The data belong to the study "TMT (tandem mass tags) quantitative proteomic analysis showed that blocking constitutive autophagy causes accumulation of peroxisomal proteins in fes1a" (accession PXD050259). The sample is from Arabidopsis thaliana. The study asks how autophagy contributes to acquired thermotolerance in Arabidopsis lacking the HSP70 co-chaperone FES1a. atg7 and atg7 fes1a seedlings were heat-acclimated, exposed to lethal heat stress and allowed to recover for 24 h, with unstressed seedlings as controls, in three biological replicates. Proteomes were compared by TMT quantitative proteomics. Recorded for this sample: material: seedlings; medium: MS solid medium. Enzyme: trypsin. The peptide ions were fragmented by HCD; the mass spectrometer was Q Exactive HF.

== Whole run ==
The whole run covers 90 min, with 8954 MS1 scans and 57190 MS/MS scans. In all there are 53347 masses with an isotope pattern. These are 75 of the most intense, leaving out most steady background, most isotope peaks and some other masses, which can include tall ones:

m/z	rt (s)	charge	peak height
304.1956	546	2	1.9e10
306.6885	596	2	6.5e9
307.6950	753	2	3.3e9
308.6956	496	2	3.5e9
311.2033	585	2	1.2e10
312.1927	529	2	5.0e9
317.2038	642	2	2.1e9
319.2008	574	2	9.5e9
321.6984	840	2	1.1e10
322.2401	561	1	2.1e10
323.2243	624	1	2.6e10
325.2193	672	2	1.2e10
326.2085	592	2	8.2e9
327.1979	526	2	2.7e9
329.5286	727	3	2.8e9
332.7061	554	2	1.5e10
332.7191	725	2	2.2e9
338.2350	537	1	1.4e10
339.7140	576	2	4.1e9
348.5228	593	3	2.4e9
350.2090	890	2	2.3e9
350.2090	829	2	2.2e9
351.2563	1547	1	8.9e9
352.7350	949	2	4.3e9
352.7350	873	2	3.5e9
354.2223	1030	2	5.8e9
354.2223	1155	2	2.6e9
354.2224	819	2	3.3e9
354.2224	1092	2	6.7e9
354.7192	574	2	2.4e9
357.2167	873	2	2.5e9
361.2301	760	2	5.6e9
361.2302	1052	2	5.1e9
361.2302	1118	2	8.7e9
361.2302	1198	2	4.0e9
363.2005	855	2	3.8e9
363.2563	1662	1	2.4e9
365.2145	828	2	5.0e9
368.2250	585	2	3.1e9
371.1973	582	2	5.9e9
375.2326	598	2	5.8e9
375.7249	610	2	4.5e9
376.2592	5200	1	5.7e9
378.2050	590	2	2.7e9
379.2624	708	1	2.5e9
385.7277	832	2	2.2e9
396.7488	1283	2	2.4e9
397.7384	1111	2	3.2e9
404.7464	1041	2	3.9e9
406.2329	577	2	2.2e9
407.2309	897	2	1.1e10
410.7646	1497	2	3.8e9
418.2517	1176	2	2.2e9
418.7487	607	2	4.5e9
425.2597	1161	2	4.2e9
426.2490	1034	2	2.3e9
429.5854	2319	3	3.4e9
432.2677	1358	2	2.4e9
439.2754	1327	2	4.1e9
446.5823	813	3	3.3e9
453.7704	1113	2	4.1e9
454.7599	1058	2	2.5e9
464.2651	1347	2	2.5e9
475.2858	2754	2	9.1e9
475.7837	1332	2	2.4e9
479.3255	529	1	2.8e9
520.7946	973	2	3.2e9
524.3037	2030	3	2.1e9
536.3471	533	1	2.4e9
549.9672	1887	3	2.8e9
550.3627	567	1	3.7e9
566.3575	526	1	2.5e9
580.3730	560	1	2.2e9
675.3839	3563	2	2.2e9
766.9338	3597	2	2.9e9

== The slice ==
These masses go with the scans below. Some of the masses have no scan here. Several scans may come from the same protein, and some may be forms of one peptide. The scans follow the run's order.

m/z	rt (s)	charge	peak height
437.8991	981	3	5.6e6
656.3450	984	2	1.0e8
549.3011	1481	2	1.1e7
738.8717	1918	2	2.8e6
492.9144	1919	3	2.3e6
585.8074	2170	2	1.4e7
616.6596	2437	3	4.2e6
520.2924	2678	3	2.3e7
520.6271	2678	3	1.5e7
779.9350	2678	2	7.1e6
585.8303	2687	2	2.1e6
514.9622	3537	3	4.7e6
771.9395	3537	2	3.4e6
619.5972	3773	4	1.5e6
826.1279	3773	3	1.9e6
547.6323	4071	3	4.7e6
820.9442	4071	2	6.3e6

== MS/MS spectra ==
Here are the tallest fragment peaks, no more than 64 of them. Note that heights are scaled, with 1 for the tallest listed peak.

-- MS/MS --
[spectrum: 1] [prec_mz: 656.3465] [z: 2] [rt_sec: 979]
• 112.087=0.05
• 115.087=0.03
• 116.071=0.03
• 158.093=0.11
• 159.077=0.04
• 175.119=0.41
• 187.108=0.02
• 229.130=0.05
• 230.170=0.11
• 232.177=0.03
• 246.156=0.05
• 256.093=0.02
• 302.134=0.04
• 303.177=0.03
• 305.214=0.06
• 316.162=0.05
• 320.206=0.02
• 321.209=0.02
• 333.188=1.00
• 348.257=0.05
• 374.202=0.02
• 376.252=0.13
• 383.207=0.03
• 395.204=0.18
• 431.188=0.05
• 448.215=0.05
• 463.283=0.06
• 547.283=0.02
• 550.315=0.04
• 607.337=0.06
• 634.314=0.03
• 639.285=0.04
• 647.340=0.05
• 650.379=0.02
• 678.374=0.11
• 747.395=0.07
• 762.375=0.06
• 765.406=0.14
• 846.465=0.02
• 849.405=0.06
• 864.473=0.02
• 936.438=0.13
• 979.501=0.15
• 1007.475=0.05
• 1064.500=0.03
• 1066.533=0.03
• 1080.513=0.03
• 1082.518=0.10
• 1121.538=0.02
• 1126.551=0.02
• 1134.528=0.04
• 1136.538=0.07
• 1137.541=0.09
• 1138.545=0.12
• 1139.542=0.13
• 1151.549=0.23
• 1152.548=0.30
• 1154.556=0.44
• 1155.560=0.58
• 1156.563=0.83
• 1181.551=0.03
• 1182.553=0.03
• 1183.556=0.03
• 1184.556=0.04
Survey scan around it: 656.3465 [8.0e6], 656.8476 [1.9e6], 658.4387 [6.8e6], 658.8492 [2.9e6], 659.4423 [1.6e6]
Peak labels: imm R-NH3 at 112.087, y1-NH3 at 158.093, AS internal at 159.077, y1 at 175.119, SV internal at 187.108, y2-NH3 at 229.130, y2 at 246.156, SVD internal at 302.134, tag ion at 305.214, y3-NH3 at 316.162, y3 at 333.188, a1 at 348.257, b1 at 376.252, y4-NH3 at 431.188, y4 at 448.215, b2 at 463.283, y5 at 547.283, b3 at 550.315, b4 at 607.337, y6 at 634.314, p-H2O^2 at 647.340, a5 at 650.379, b5 at 678.374, b6-H2O at 747.395, y8 at 762.375, b6 at 765.406, b7-H2O at 846.465, y9 at 849.405, b7 at 864.473, y10 at 936.438, b8 at 979.501, b9 at 1066.533
Proposed sequence: (tmtpro)-ASSGASVDSAR (confidence 99%)

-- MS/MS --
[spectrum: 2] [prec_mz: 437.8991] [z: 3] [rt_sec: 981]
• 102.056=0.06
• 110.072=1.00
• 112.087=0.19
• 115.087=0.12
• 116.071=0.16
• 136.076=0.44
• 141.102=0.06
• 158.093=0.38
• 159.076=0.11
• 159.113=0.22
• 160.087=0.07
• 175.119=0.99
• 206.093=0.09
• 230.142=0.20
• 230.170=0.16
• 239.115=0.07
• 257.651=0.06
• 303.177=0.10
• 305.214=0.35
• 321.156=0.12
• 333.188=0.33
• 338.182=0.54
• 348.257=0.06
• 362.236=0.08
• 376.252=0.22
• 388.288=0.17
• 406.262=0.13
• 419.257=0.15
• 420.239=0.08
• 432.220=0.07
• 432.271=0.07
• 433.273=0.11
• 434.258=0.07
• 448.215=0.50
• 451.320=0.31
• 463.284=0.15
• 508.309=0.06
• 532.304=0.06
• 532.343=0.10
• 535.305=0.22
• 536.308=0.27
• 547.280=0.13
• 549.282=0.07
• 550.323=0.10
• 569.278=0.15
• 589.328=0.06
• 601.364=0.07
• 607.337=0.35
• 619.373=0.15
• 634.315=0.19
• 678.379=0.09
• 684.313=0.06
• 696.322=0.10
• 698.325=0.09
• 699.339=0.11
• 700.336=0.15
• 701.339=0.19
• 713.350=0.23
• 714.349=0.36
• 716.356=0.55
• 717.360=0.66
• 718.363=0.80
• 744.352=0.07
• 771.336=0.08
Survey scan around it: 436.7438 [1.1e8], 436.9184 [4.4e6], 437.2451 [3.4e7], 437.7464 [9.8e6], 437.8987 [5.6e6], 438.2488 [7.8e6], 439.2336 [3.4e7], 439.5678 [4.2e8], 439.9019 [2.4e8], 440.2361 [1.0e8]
The same neutral mass as scan 1, in a different charge state and at about the same time. Shared peaks include scan 1's b2, b4, b5, y1, y3, y4, y5 and y6.
Peak labels: imm R-NH3 at 112.087, y1-NH3 at 158.093, y1 at 175.119, tag ion at 305.214, y3 at 333.188, a1 at 348.257, b1 at 376.252, p-NH3^3 at 432.220, y4 at 448.215, b2 at 463.284, b3-H2O at 532.304, y5 at 547.280, b4-H2O at 589.328, b4 at 607.337, y6 at 634.315, b5 at 678.379
Proposed sequence: (tmtpro)-ASSGASVDSAR (confidence 99%)

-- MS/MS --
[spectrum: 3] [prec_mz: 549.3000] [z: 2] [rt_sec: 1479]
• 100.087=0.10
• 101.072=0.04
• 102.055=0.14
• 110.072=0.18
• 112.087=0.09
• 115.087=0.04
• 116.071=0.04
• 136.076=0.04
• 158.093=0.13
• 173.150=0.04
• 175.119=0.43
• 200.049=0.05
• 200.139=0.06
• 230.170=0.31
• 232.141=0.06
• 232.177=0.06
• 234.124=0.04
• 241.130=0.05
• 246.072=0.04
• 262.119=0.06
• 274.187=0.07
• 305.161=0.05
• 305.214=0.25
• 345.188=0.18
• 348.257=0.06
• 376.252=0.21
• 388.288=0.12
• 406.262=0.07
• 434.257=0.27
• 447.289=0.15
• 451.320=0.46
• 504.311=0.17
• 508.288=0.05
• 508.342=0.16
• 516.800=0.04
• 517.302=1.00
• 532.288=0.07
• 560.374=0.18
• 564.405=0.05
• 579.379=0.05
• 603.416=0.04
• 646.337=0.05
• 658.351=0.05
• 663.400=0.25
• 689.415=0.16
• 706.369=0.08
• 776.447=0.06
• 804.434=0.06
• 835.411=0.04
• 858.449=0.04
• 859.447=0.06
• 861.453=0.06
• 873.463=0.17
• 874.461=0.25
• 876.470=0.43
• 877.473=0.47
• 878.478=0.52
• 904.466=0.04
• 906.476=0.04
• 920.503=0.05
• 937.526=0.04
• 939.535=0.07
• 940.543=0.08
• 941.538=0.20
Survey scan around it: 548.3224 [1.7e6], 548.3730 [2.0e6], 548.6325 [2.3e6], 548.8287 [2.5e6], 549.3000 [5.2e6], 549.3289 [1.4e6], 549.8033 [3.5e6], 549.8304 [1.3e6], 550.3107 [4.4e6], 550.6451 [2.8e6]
Peak labels: imm E at 102.055, imm R-NH3 at 112.087, y1-NH3 at 158.093, y1 at 175.119, tag ion at 305.214, y3-CH4SO at 345.188, a1 at 348.257, b1 at 376.252, b2 at 447.289, p-CH4SO^2 at 517.302, b3 at 560.374, y6-CH4SO at 658.351, b4 at 689.415, b5 at 776.447
Proposed sequence: (tmtpro)-AALESM(ox)R (confidence 99%)

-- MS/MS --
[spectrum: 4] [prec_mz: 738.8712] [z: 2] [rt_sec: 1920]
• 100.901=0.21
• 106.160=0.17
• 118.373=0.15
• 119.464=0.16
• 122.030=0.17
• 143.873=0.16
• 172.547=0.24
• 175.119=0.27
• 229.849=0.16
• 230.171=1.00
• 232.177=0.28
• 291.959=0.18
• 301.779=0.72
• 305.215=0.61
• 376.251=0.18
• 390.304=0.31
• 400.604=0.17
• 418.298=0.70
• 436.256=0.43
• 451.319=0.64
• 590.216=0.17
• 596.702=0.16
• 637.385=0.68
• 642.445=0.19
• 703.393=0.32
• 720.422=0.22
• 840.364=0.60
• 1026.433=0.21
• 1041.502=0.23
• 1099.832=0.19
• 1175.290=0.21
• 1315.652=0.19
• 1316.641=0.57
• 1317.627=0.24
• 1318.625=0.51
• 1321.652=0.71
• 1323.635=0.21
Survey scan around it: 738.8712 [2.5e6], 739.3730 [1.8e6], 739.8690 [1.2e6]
Peak labels: tag ion at 305.215, b1 at 436.256, y1 at 451.319, y3 at 637.385, b4 at 840.364, b6 at 1026.433, y6 at 1041.502
Proposed sequence: (tmtpro)-MEC(cam)DGEK(tmtpro) (confidence 70%)

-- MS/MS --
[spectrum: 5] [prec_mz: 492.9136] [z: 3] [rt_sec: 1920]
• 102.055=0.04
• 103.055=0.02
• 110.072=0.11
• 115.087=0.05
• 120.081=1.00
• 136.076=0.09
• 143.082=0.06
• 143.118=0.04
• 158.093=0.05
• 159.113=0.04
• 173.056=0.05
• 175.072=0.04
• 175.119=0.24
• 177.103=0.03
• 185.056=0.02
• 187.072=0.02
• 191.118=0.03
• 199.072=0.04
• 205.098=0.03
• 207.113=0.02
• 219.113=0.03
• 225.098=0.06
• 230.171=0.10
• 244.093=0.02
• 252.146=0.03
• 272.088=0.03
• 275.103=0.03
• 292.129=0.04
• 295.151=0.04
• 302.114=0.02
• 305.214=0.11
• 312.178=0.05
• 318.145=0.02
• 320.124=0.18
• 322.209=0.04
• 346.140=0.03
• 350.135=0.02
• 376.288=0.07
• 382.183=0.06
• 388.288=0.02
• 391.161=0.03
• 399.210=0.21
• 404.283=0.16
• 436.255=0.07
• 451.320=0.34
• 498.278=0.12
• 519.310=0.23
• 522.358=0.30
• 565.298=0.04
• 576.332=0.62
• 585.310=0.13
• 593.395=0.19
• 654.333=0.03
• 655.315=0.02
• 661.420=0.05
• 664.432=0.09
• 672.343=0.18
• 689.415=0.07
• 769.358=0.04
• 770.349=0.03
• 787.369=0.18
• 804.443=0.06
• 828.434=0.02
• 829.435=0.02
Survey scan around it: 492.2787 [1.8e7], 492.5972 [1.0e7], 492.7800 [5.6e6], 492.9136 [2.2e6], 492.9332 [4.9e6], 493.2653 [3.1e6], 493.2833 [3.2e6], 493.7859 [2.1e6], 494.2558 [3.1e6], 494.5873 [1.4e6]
Peak labels: imm E at 102.055, tag ion at 305.214, b1 at 436.255, y1 at 451.320, b2 at 565.298
Proposed sequence: (tmtpro)-MEC(cam)DGEK(tmtpro) (confidence 85%)
Apparently also in the isolation window: (tmtpro)-VDGIDSSVSHR [z=3] - y1 at 175.119, y2 at 312.178, y3 at 399.210, y4 at 498.278, b2 at 519.310, b3 at 576.332, y5 at 585.310, y6 at 672.343, b4 at 689.415, y7 at 787.369, b5 at 804.443

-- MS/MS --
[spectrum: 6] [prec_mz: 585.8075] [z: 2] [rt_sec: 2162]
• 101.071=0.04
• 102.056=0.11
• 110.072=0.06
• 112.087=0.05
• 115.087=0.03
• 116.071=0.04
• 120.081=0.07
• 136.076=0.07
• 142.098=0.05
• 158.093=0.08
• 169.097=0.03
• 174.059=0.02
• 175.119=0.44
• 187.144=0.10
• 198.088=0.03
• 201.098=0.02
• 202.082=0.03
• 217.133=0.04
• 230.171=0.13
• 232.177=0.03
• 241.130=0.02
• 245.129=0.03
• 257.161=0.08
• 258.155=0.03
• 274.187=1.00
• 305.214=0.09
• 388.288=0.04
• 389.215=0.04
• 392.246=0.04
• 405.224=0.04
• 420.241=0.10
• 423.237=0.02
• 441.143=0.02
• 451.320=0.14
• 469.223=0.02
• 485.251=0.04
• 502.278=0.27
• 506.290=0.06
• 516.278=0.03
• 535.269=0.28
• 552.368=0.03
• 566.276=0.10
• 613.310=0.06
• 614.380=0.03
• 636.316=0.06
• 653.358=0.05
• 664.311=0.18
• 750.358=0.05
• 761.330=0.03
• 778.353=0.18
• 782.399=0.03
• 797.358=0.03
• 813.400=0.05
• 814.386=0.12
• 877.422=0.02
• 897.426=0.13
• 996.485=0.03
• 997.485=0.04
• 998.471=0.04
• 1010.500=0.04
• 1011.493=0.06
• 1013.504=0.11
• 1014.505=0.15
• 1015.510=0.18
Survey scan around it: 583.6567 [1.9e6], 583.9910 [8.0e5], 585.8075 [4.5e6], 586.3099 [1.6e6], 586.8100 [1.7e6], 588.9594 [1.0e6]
Peak labels: imm E at 102.056, imm R-NH3 at 112.087, imm F at 120.081, y1-NH3 at 158.093, y1 at 175.119, y2-NH3 at 257.161, y2 at 274.187, tag ion at 305.214, y3 at 389.215, b1 at 392.246, b2 at 506.290, b3 at 653.358, b4 at 782.399, b5 at 897.426
Proposed sequence: (tmtpro)-SNFEDVR (confidence 95%)

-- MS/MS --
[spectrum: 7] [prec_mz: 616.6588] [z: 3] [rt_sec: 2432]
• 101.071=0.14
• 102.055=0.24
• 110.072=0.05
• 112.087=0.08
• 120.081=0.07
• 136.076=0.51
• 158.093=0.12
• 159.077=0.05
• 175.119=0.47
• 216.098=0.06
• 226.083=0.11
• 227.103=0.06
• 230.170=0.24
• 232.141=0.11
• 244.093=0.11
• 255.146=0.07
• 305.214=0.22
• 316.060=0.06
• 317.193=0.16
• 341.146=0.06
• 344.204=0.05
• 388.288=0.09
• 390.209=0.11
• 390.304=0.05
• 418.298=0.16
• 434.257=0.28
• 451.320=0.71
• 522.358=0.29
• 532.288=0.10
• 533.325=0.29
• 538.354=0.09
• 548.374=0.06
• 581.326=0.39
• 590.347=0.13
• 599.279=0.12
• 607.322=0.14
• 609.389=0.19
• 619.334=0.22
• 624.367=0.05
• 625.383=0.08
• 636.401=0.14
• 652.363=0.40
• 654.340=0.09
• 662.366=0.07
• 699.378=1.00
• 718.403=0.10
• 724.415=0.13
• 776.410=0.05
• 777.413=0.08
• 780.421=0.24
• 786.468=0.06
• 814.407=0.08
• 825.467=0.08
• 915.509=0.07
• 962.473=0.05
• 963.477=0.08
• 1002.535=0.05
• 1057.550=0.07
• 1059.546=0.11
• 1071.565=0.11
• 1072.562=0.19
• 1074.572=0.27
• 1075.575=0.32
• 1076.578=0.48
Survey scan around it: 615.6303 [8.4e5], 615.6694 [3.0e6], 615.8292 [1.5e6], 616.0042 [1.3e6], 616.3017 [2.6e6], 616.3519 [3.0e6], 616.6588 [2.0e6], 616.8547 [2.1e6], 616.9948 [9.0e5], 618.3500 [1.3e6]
Peak labels: imm Q at 101.071, imm E at 102.055, imm F at 120.081, tag ion at 305.214, b1 at 434.257, y1 at 451.320, y2 at 522.358, b2 at 581.326, y3 at 609.389, a3 at 624.367, b3 at 652.363, y4 at 724.415, b4 at 780.421, y5 at 825.467
Proposed sequence: (tmtpro)-EFAQNETDSAK(tmtpro) (confidence 99%)
Apparently also in the isolation window: (tmtpro)-LDGPVEAAR [z=2] - y1 at 175.119, y3 at 317.193, b2 at 533.325, b3 at 590.347, y7 at 699.378, b5 at 786.468, y8 at 814.407, b6 at 915.509

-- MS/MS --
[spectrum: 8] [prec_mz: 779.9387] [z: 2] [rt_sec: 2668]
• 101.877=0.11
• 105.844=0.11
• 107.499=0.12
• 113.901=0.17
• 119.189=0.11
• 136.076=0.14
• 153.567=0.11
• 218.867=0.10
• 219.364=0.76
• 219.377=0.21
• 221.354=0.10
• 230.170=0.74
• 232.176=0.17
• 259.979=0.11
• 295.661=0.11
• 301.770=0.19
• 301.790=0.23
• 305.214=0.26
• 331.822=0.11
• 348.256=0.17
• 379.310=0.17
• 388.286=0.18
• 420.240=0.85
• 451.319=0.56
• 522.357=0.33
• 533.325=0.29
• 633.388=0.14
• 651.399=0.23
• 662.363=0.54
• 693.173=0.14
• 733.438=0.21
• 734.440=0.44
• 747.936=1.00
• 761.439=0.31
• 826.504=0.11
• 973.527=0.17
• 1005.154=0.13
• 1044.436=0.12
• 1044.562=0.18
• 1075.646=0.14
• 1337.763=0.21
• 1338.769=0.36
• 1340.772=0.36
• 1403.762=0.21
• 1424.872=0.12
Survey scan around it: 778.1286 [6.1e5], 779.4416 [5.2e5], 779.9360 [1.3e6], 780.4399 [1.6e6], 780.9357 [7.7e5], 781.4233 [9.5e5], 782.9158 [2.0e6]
Peak labels: tag ion at 305.214, b1 at 420.240, y1 at 451.319, y2 at 522.357, b2 at 533.325, y3-H2O at 633.388, y3 at 651.399, b3 at 662.363, a4 at 733.438, y4-CH4SO at 734.440, p-CH4SO^2 at 747.936, b4 at 761.439
Proposed sequence: (tmtpro)-DIEVM(ox)EAK(tmtpro) (confidence 99%)

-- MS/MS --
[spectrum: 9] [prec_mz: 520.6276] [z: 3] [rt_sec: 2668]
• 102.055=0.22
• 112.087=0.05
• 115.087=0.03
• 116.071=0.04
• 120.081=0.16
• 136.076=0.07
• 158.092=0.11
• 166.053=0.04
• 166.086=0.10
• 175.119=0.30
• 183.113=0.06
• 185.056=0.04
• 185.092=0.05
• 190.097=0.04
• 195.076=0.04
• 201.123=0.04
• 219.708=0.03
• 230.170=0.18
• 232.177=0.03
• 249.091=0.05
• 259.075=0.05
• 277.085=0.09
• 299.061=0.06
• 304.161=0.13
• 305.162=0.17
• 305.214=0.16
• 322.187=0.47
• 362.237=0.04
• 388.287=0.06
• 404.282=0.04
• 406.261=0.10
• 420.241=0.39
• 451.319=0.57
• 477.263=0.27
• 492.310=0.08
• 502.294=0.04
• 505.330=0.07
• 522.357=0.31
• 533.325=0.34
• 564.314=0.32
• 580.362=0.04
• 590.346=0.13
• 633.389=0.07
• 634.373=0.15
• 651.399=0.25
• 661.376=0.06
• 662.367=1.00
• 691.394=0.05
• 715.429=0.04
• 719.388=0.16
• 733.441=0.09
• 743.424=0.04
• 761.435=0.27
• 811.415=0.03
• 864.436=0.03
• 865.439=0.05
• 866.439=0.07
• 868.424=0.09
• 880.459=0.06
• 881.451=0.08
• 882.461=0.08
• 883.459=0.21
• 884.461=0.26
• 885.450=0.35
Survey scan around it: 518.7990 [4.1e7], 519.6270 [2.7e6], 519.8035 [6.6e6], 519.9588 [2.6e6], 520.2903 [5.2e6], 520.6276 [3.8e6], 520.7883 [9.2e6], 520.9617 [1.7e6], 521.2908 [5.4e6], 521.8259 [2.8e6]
Peak labels: imm E at 102.055, tag ion at 305.214, b1 at 420.241, y1 at 451.319, a2 at 505.330, y2 at 522.357, b2 at 533.325, y3-H2O at 633.389, a3 at 634.373, y3 at 651.399, b3 at 662.367, a4 at 733.441, b4-H2O at 743.424, b4 at 761.435
Proposed sequence: (tmtpro)-DIEVM(ox)EAK(tmtpro) as its M+1 isotope (confidence 99%)

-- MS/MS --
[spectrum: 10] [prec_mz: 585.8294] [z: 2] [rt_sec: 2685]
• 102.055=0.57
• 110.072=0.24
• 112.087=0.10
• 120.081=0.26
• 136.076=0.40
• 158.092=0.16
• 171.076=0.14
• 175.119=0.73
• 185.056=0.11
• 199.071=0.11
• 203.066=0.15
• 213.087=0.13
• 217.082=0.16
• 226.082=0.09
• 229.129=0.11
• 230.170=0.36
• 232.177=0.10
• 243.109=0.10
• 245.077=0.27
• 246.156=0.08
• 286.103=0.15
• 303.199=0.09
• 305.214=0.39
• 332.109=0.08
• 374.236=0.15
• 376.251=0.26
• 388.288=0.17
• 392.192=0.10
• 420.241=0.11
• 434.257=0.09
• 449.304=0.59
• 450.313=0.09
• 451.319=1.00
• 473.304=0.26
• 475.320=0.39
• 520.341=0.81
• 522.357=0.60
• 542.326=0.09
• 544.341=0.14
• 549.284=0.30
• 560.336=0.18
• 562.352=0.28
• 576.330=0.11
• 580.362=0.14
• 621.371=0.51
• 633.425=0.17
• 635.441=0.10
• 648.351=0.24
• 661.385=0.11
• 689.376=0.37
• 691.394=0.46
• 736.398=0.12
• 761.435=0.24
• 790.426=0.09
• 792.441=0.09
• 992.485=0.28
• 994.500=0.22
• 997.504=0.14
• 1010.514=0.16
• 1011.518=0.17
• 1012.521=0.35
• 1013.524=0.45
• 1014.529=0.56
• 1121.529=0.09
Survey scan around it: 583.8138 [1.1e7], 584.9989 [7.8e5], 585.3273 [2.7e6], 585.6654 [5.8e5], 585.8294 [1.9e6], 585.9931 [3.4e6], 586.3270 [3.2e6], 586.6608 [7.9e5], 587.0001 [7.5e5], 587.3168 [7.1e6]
Peak labels: imm E at 102.055, imm R-NH3 at 112.087, imm Y at 136.076, y1-NH3 at 158.092, y1 at 175.119, y2-NH3 at 229.129, y2 at 246.156, tag ion at 305.214, y3-NH3 at 392.192, b1 at 434.257, b2 at 549.284, y5 at 621.371, b3 at 648.351, y6 at 736.398, b4 at 761.435
Proposed sequence: (tmtpro)-EDVLYAR as its M+1 isotope (confidence 99%)

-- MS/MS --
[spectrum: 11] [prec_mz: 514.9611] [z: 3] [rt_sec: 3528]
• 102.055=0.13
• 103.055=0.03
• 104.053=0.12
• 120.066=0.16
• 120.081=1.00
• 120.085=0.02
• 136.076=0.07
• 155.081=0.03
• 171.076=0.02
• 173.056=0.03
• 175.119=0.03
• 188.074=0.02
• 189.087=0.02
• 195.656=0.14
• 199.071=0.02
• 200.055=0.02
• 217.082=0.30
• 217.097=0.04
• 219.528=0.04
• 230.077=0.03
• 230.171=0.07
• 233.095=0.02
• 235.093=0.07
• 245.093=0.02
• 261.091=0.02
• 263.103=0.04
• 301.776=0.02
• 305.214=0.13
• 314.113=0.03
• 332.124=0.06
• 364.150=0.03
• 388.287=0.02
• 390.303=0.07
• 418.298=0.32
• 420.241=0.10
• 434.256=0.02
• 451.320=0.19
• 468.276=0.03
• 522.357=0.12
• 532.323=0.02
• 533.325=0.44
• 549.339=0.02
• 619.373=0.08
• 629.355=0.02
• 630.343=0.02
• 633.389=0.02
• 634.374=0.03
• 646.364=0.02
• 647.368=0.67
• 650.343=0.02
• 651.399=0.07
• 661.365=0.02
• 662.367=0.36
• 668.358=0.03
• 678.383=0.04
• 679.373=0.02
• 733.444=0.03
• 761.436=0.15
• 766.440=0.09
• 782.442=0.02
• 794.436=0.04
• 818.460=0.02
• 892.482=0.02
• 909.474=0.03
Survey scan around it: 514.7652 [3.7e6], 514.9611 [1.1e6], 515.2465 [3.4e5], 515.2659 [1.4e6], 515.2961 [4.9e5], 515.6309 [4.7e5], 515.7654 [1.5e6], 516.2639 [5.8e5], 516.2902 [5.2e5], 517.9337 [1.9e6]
Compared with scan 8, this peptide measures about 16.00 Da lighter. Recurring here: scan 8's b1, b2, b3, b4, y1, y2 and y3.
Peak labels: imm E at 102.055, imm M at 104.053, tag ion at 305.214, MEA internal at 332.124, b1 at 420.241, y1 at 451.320, y2 at 522.357, b2 at 533.325, y3-H2O at 633.389, a3 at 634.374, y3 at 651.399, b3 at 662.367, a4 at 733.444, b4 at 761.436, y4 at 782.442, b5 at 892.482
Proposed sequence: (tmtpro)-DIEVMEAK(tmtpro) (confidence 99%)

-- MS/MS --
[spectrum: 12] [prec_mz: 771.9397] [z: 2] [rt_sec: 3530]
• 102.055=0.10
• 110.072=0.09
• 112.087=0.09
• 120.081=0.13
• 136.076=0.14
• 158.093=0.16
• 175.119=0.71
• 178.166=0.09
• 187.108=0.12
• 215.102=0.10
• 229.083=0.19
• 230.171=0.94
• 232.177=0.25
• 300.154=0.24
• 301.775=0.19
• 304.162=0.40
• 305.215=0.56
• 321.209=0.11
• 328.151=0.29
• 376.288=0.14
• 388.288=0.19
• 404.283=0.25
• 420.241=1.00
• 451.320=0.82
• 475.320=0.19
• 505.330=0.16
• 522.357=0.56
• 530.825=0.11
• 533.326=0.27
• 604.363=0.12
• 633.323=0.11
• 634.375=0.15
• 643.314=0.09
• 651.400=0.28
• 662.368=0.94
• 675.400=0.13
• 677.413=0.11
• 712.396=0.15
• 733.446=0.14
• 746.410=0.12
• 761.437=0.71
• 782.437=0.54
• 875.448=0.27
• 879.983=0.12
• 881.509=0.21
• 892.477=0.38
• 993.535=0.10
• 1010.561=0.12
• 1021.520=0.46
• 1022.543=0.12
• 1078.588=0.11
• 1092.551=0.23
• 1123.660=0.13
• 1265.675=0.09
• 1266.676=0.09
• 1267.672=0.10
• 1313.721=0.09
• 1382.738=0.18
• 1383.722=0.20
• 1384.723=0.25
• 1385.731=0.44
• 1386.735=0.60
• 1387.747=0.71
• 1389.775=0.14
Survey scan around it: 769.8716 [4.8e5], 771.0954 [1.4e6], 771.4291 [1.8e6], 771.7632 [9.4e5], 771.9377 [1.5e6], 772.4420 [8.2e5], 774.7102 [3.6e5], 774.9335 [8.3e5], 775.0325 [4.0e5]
Same neutral mass as scan 11, at another charge and at about the same time. Shared peaks include scan 11's b2, b3, b4, b5, y1, y2, y3 and y4.
Peak labels: imm E at 102.055, tag ion at 305.215, b1 at 420.241, y1 at 451.320, a2 at 505.330, y2 at 522.357, b2 at 533.326, a3 at 634.375, y3 at 651.400, b3 at 662.368, a4 at 733.446, b4 at 761.437, y4 at 782.437, y5 at 881.509, b5 at 892.477, b6 at 1021.520, b7 at 1092.551
Proposed sequence: (tmtpro)-DIEVMEAK(tmtpro) (confidence 99%)
Apparently also in the isolation window: (tmtpro)-VAEAVDK(tmtpro)DELTVEER [z=3] - y1 at 175.119, y2 at 304.162, b2 at 475.320, b3 at 604.363, y5 at 633.323, b4 at 675.400, y7 at 875.448

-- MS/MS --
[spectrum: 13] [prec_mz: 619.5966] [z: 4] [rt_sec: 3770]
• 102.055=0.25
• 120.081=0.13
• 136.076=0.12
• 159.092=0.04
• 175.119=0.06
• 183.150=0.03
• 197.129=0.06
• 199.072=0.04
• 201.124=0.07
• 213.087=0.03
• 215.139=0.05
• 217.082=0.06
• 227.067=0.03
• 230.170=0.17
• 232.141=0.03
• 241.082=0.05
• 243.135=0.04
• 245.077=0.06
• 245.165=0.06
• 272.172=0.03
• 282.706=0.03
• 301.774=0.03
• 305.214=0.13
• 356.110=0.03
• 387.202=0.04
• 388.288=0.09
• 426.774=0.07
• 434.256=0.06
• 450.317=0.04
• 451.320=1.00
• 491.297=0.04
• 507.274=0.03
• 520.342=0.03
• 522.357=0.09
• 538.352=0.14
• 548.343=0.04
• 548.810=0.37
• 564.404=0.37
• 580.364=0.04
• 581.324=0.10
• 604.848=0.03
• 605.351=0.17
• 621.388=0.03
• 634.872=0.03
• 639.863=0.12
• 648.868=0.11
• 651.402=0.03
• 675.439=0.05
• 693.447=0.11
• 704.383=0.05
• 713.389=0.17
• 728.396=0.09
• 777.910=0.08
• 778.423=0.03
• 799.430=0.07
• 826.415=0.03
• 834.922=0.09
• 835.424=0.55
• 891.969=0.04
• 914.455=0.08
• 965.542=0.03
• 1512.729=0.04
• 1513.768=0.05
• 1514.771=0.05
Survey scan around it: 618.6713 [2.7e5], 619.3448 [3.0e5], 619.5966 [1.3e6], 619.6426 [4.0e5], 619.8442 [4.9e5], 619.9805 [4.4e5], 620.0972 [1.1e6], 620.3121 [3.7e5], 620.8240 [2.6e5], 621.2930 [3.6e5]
Peak labels: imm E at 102.055, SE-H2O internal at 199.072, LS internal at 201.124, LE-CO internal at 215.139, SE internal at 217.082, DE-H2O internal at 227.067, LE internal at 243.135, DE internal at 245.077, y2^2 at 282.706, tag ion at 305.214, b2^2 at 426.774, y1 at 451.320, b3^2 at 491.297, b4^2 at 548.810, y2 at 564.404, y7-H2O^2 at 581.324, b5^2 at 605.351, b6-H2O^2 at 639.863, b6^2 at 648.868, y3-H2O at 675.439, y3 at 693.447, b7-H2O^2 at 704.383, b7^2 at 713.389, b8^2 at 777.910, b9-H2O^2 at 826.415, b9^2 at 835.424, b10^2 at 891.969
Proposed sequence: (tmtpro)-K(tmtpro)DEDLSEEDLELK(tmtpro) (confidence 99%)

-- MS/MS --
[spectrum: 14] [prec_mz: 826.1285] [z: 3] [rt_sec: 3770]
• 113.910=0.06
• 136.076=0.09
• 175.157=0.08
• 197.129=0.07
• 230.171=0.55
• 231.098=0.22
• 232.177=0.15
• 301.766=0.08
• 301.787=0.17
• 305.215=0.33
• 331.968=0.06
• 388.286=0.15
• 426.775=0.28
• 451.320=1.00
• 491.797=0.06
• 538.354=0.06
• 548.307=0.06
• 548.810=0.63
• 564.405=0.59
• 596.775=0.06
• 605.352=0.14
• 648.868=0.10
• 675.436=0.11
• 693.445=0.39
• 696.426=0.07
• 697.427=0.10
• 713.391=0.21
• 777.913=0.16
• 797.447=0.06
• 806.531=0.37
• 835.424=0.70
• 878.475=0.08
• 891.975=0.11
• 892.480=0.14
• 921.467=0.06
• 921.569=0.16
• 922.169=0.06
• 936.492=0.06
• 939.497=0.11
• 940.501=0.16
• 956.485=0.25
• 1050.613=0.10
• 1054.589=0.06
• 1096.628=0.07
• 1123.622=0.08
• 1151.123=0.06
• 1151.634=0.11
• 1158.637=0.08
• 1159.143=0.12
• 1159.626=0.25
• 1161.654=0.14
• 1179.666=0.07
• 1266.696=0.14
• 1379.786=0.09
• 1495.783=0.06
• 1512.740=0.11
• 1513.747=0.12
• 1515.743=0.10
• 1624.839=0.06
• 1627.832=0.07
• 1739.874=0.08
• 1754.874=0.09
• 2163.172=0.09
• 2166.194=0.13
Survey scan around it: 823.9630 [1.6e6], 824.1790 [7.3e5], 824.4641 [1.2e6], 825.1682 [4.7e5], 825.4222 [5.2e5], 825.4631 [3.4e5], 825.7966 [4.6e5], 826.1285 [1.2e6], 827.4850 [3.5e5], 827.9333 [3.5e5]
Peak labels: tag ion at 305.215, b2^2 at 426.775, y1 at 451.320, b4^2 at 548.810, y2 at 564.405, b5^2 at 605.352, b6^2 at 648.868, y3-H2O at 675.436, y3 at 693.445, b7^2 at 713.391, b8^2 at 777.913, y4 at 806.531, b9^2 at 835.424, b10^2 at 891.975, b10^2 iso1 at 892.480, y5 at 921.569, b11^2 at 956.485, y6 at 1050.613, b4 at 1096.628
Proposed sequence: (tmtpro)-K(tmtpro)DEDLSEEDLELK(tmtpro) as its M+1 isotope (confidence 99%)

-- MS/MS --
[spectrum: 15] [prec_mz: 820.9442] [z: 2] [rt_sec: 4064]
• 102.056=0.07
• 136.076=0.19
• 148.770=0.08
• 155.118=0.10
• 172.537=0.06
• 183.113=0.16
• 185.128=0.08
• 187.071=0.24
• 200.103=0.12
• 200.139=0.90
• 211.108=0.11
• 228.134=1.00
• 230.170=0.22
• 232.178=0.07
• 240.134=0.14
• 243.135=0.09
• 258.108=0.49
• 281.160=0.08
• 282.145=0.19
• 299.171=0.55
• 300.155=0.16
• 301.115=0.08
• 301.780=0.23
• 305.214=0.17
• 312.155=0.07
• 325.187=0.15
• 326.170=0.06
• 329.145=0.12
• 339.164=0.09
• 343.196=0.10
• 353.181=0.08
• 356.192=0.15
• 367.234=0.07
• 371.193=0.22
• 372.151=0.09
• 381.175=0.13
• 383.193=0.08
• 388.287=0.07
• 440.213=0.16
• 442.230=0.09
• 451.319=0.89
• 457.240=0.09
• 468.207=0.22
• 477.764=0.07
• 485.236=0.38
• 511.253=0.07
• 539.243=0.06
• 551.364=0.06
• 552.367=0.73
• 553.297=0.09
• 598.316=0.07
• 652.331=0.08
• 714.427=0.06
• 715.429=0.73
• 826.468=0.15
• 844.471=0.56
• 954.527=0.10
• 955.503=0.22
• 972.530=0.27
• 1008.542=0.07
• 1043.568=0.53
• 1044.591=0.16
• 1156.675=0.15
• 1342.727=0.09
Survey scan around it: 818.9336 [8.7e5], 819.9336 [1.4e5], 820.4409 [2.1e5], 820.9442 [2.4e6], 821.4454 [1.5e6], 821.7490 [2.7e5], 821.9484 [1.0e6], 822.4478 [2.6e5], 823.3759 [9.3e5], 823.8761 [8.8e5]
Peak labels: imm E at 102.056, imm Y at 136.076, LA internal at 185.128, GE internal at 187.071, AQ internal at 200.103, a2 at 200.139, b2-NH3 at 211.108, b2 at 228.134, EI internal at 243.135, QE internal at 258.108, b3-H2O at 281.160, b3-NH3 at 282.145, b3 at 299.171, GEI internal at 300.155, tag ion at 305.214, AQE internal at 329.145, b4-NH3 at 339.164, b4 at 356.192, LAGE internal at 371.193, EIAQ internal at 442.230, y1 at 451.319, a5 at 457.240, b5-NH3 at 468.207, b5 at 485.236, y2 at 552.367, b6 at 598.316, b7-NH3 at 652.331, y3 at 715.429, y4-H2O at 826.468, y4 at 844.471, y5-H2O at 954.527, y5-NH3 at 955.503, y5 at 972.530, y6 at 1043.568, y9 at 1342.727
Proposed sequence: NLAGEIAQEYTK(tmtpro) (confidence 99%)

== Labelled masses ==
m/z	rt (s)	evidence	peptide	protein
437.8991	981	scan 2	(tmtpro)-ASSGASVDSAR	RPN1A
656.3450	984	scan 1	(tmtpro)-ASSGASVDSAR	RPN1A
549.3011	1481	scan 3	(tmtpro)-AALESM(ox)R	RPN1A
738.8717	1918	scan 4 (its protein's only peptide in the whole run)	(tmtpro)-MEC(cam)DGEK(tmtpro) (uncertain)	At5g27410, if the peptide is right (rests on one peptide)
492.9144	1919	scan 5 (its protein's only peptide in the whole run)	(tmtpro)-MEC(cam)DGEK(tmtpro)	At5g27410 (rests on one peptide)
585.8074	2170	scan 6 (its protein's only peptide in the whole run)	(tmtpro)-SNFEDVR	LTA3 (rests on one peptide)
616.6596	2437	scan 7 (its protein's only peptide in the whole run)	(tmtpro)-EFAQNETDSAK(tmtpro)	GPA1 (rests on one peptide)
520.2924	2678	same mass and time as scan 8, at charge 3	(tmtpro)-DIEVM(ox)EAK(tmtpro)	RPN1A (or a close relative)
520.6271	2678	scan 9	(tmtpro)-DIEVM(ox)EAK(tmtpro) as its M+1 isotope	RPN1A (or a close relative)
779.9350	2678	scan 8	(tmtpro)-DIEVM(ox)EAK(tmtpro)	RPN1A (or a close relative)
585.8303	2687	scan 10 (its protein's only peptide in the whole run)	(tmtpro)-EDVLYAR as its M+1 isotope	GPA1 (rests on one peptide)
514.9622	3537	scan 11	(tmtpro)-DIEVMEAK(tmtpro)	RPN1A (or a close relative)
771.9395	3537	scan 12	(tmtpro)-DIEVMEAK(tmtpro)	RPN1A (or a close relative)
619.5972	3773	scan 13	(tmtpro)-K(tmtpro)DEDLSEEDLELK(tmtpro)	RPN1A
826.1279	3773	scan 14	(tmtpro)-K(tmtpro)DEDLSEEDLELK(tmtpro) as its M+1 isotope	RPN1A
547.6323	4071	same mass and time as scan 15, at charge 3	NLAGEIAQEYTK(tmtpro)	RPN1A
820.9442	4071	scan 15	NLAGEIAQEYTK(tmtpro)	RPN1A

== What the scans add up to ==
- Scans 1, 2, 3, 8, 9, 11, 12, 13, 14 and 15: 5 peptides of 26S proteasome non-ATPase regulatory subunit 2 homolog A (RPN1A, Q9SIV2). These scans cover residues 35-47, 67-73, 157-168, 335-342 and 357-367 of its 891 residues. 1 of the peptides could also come from a close relative.
- Scans 7 and 10: 2 peptides of Guanine nucleotide-binding protein alpha-1 subunit (GPA1, P18064). These scans cover residues 95-105 and 184-190 of its 383 residues.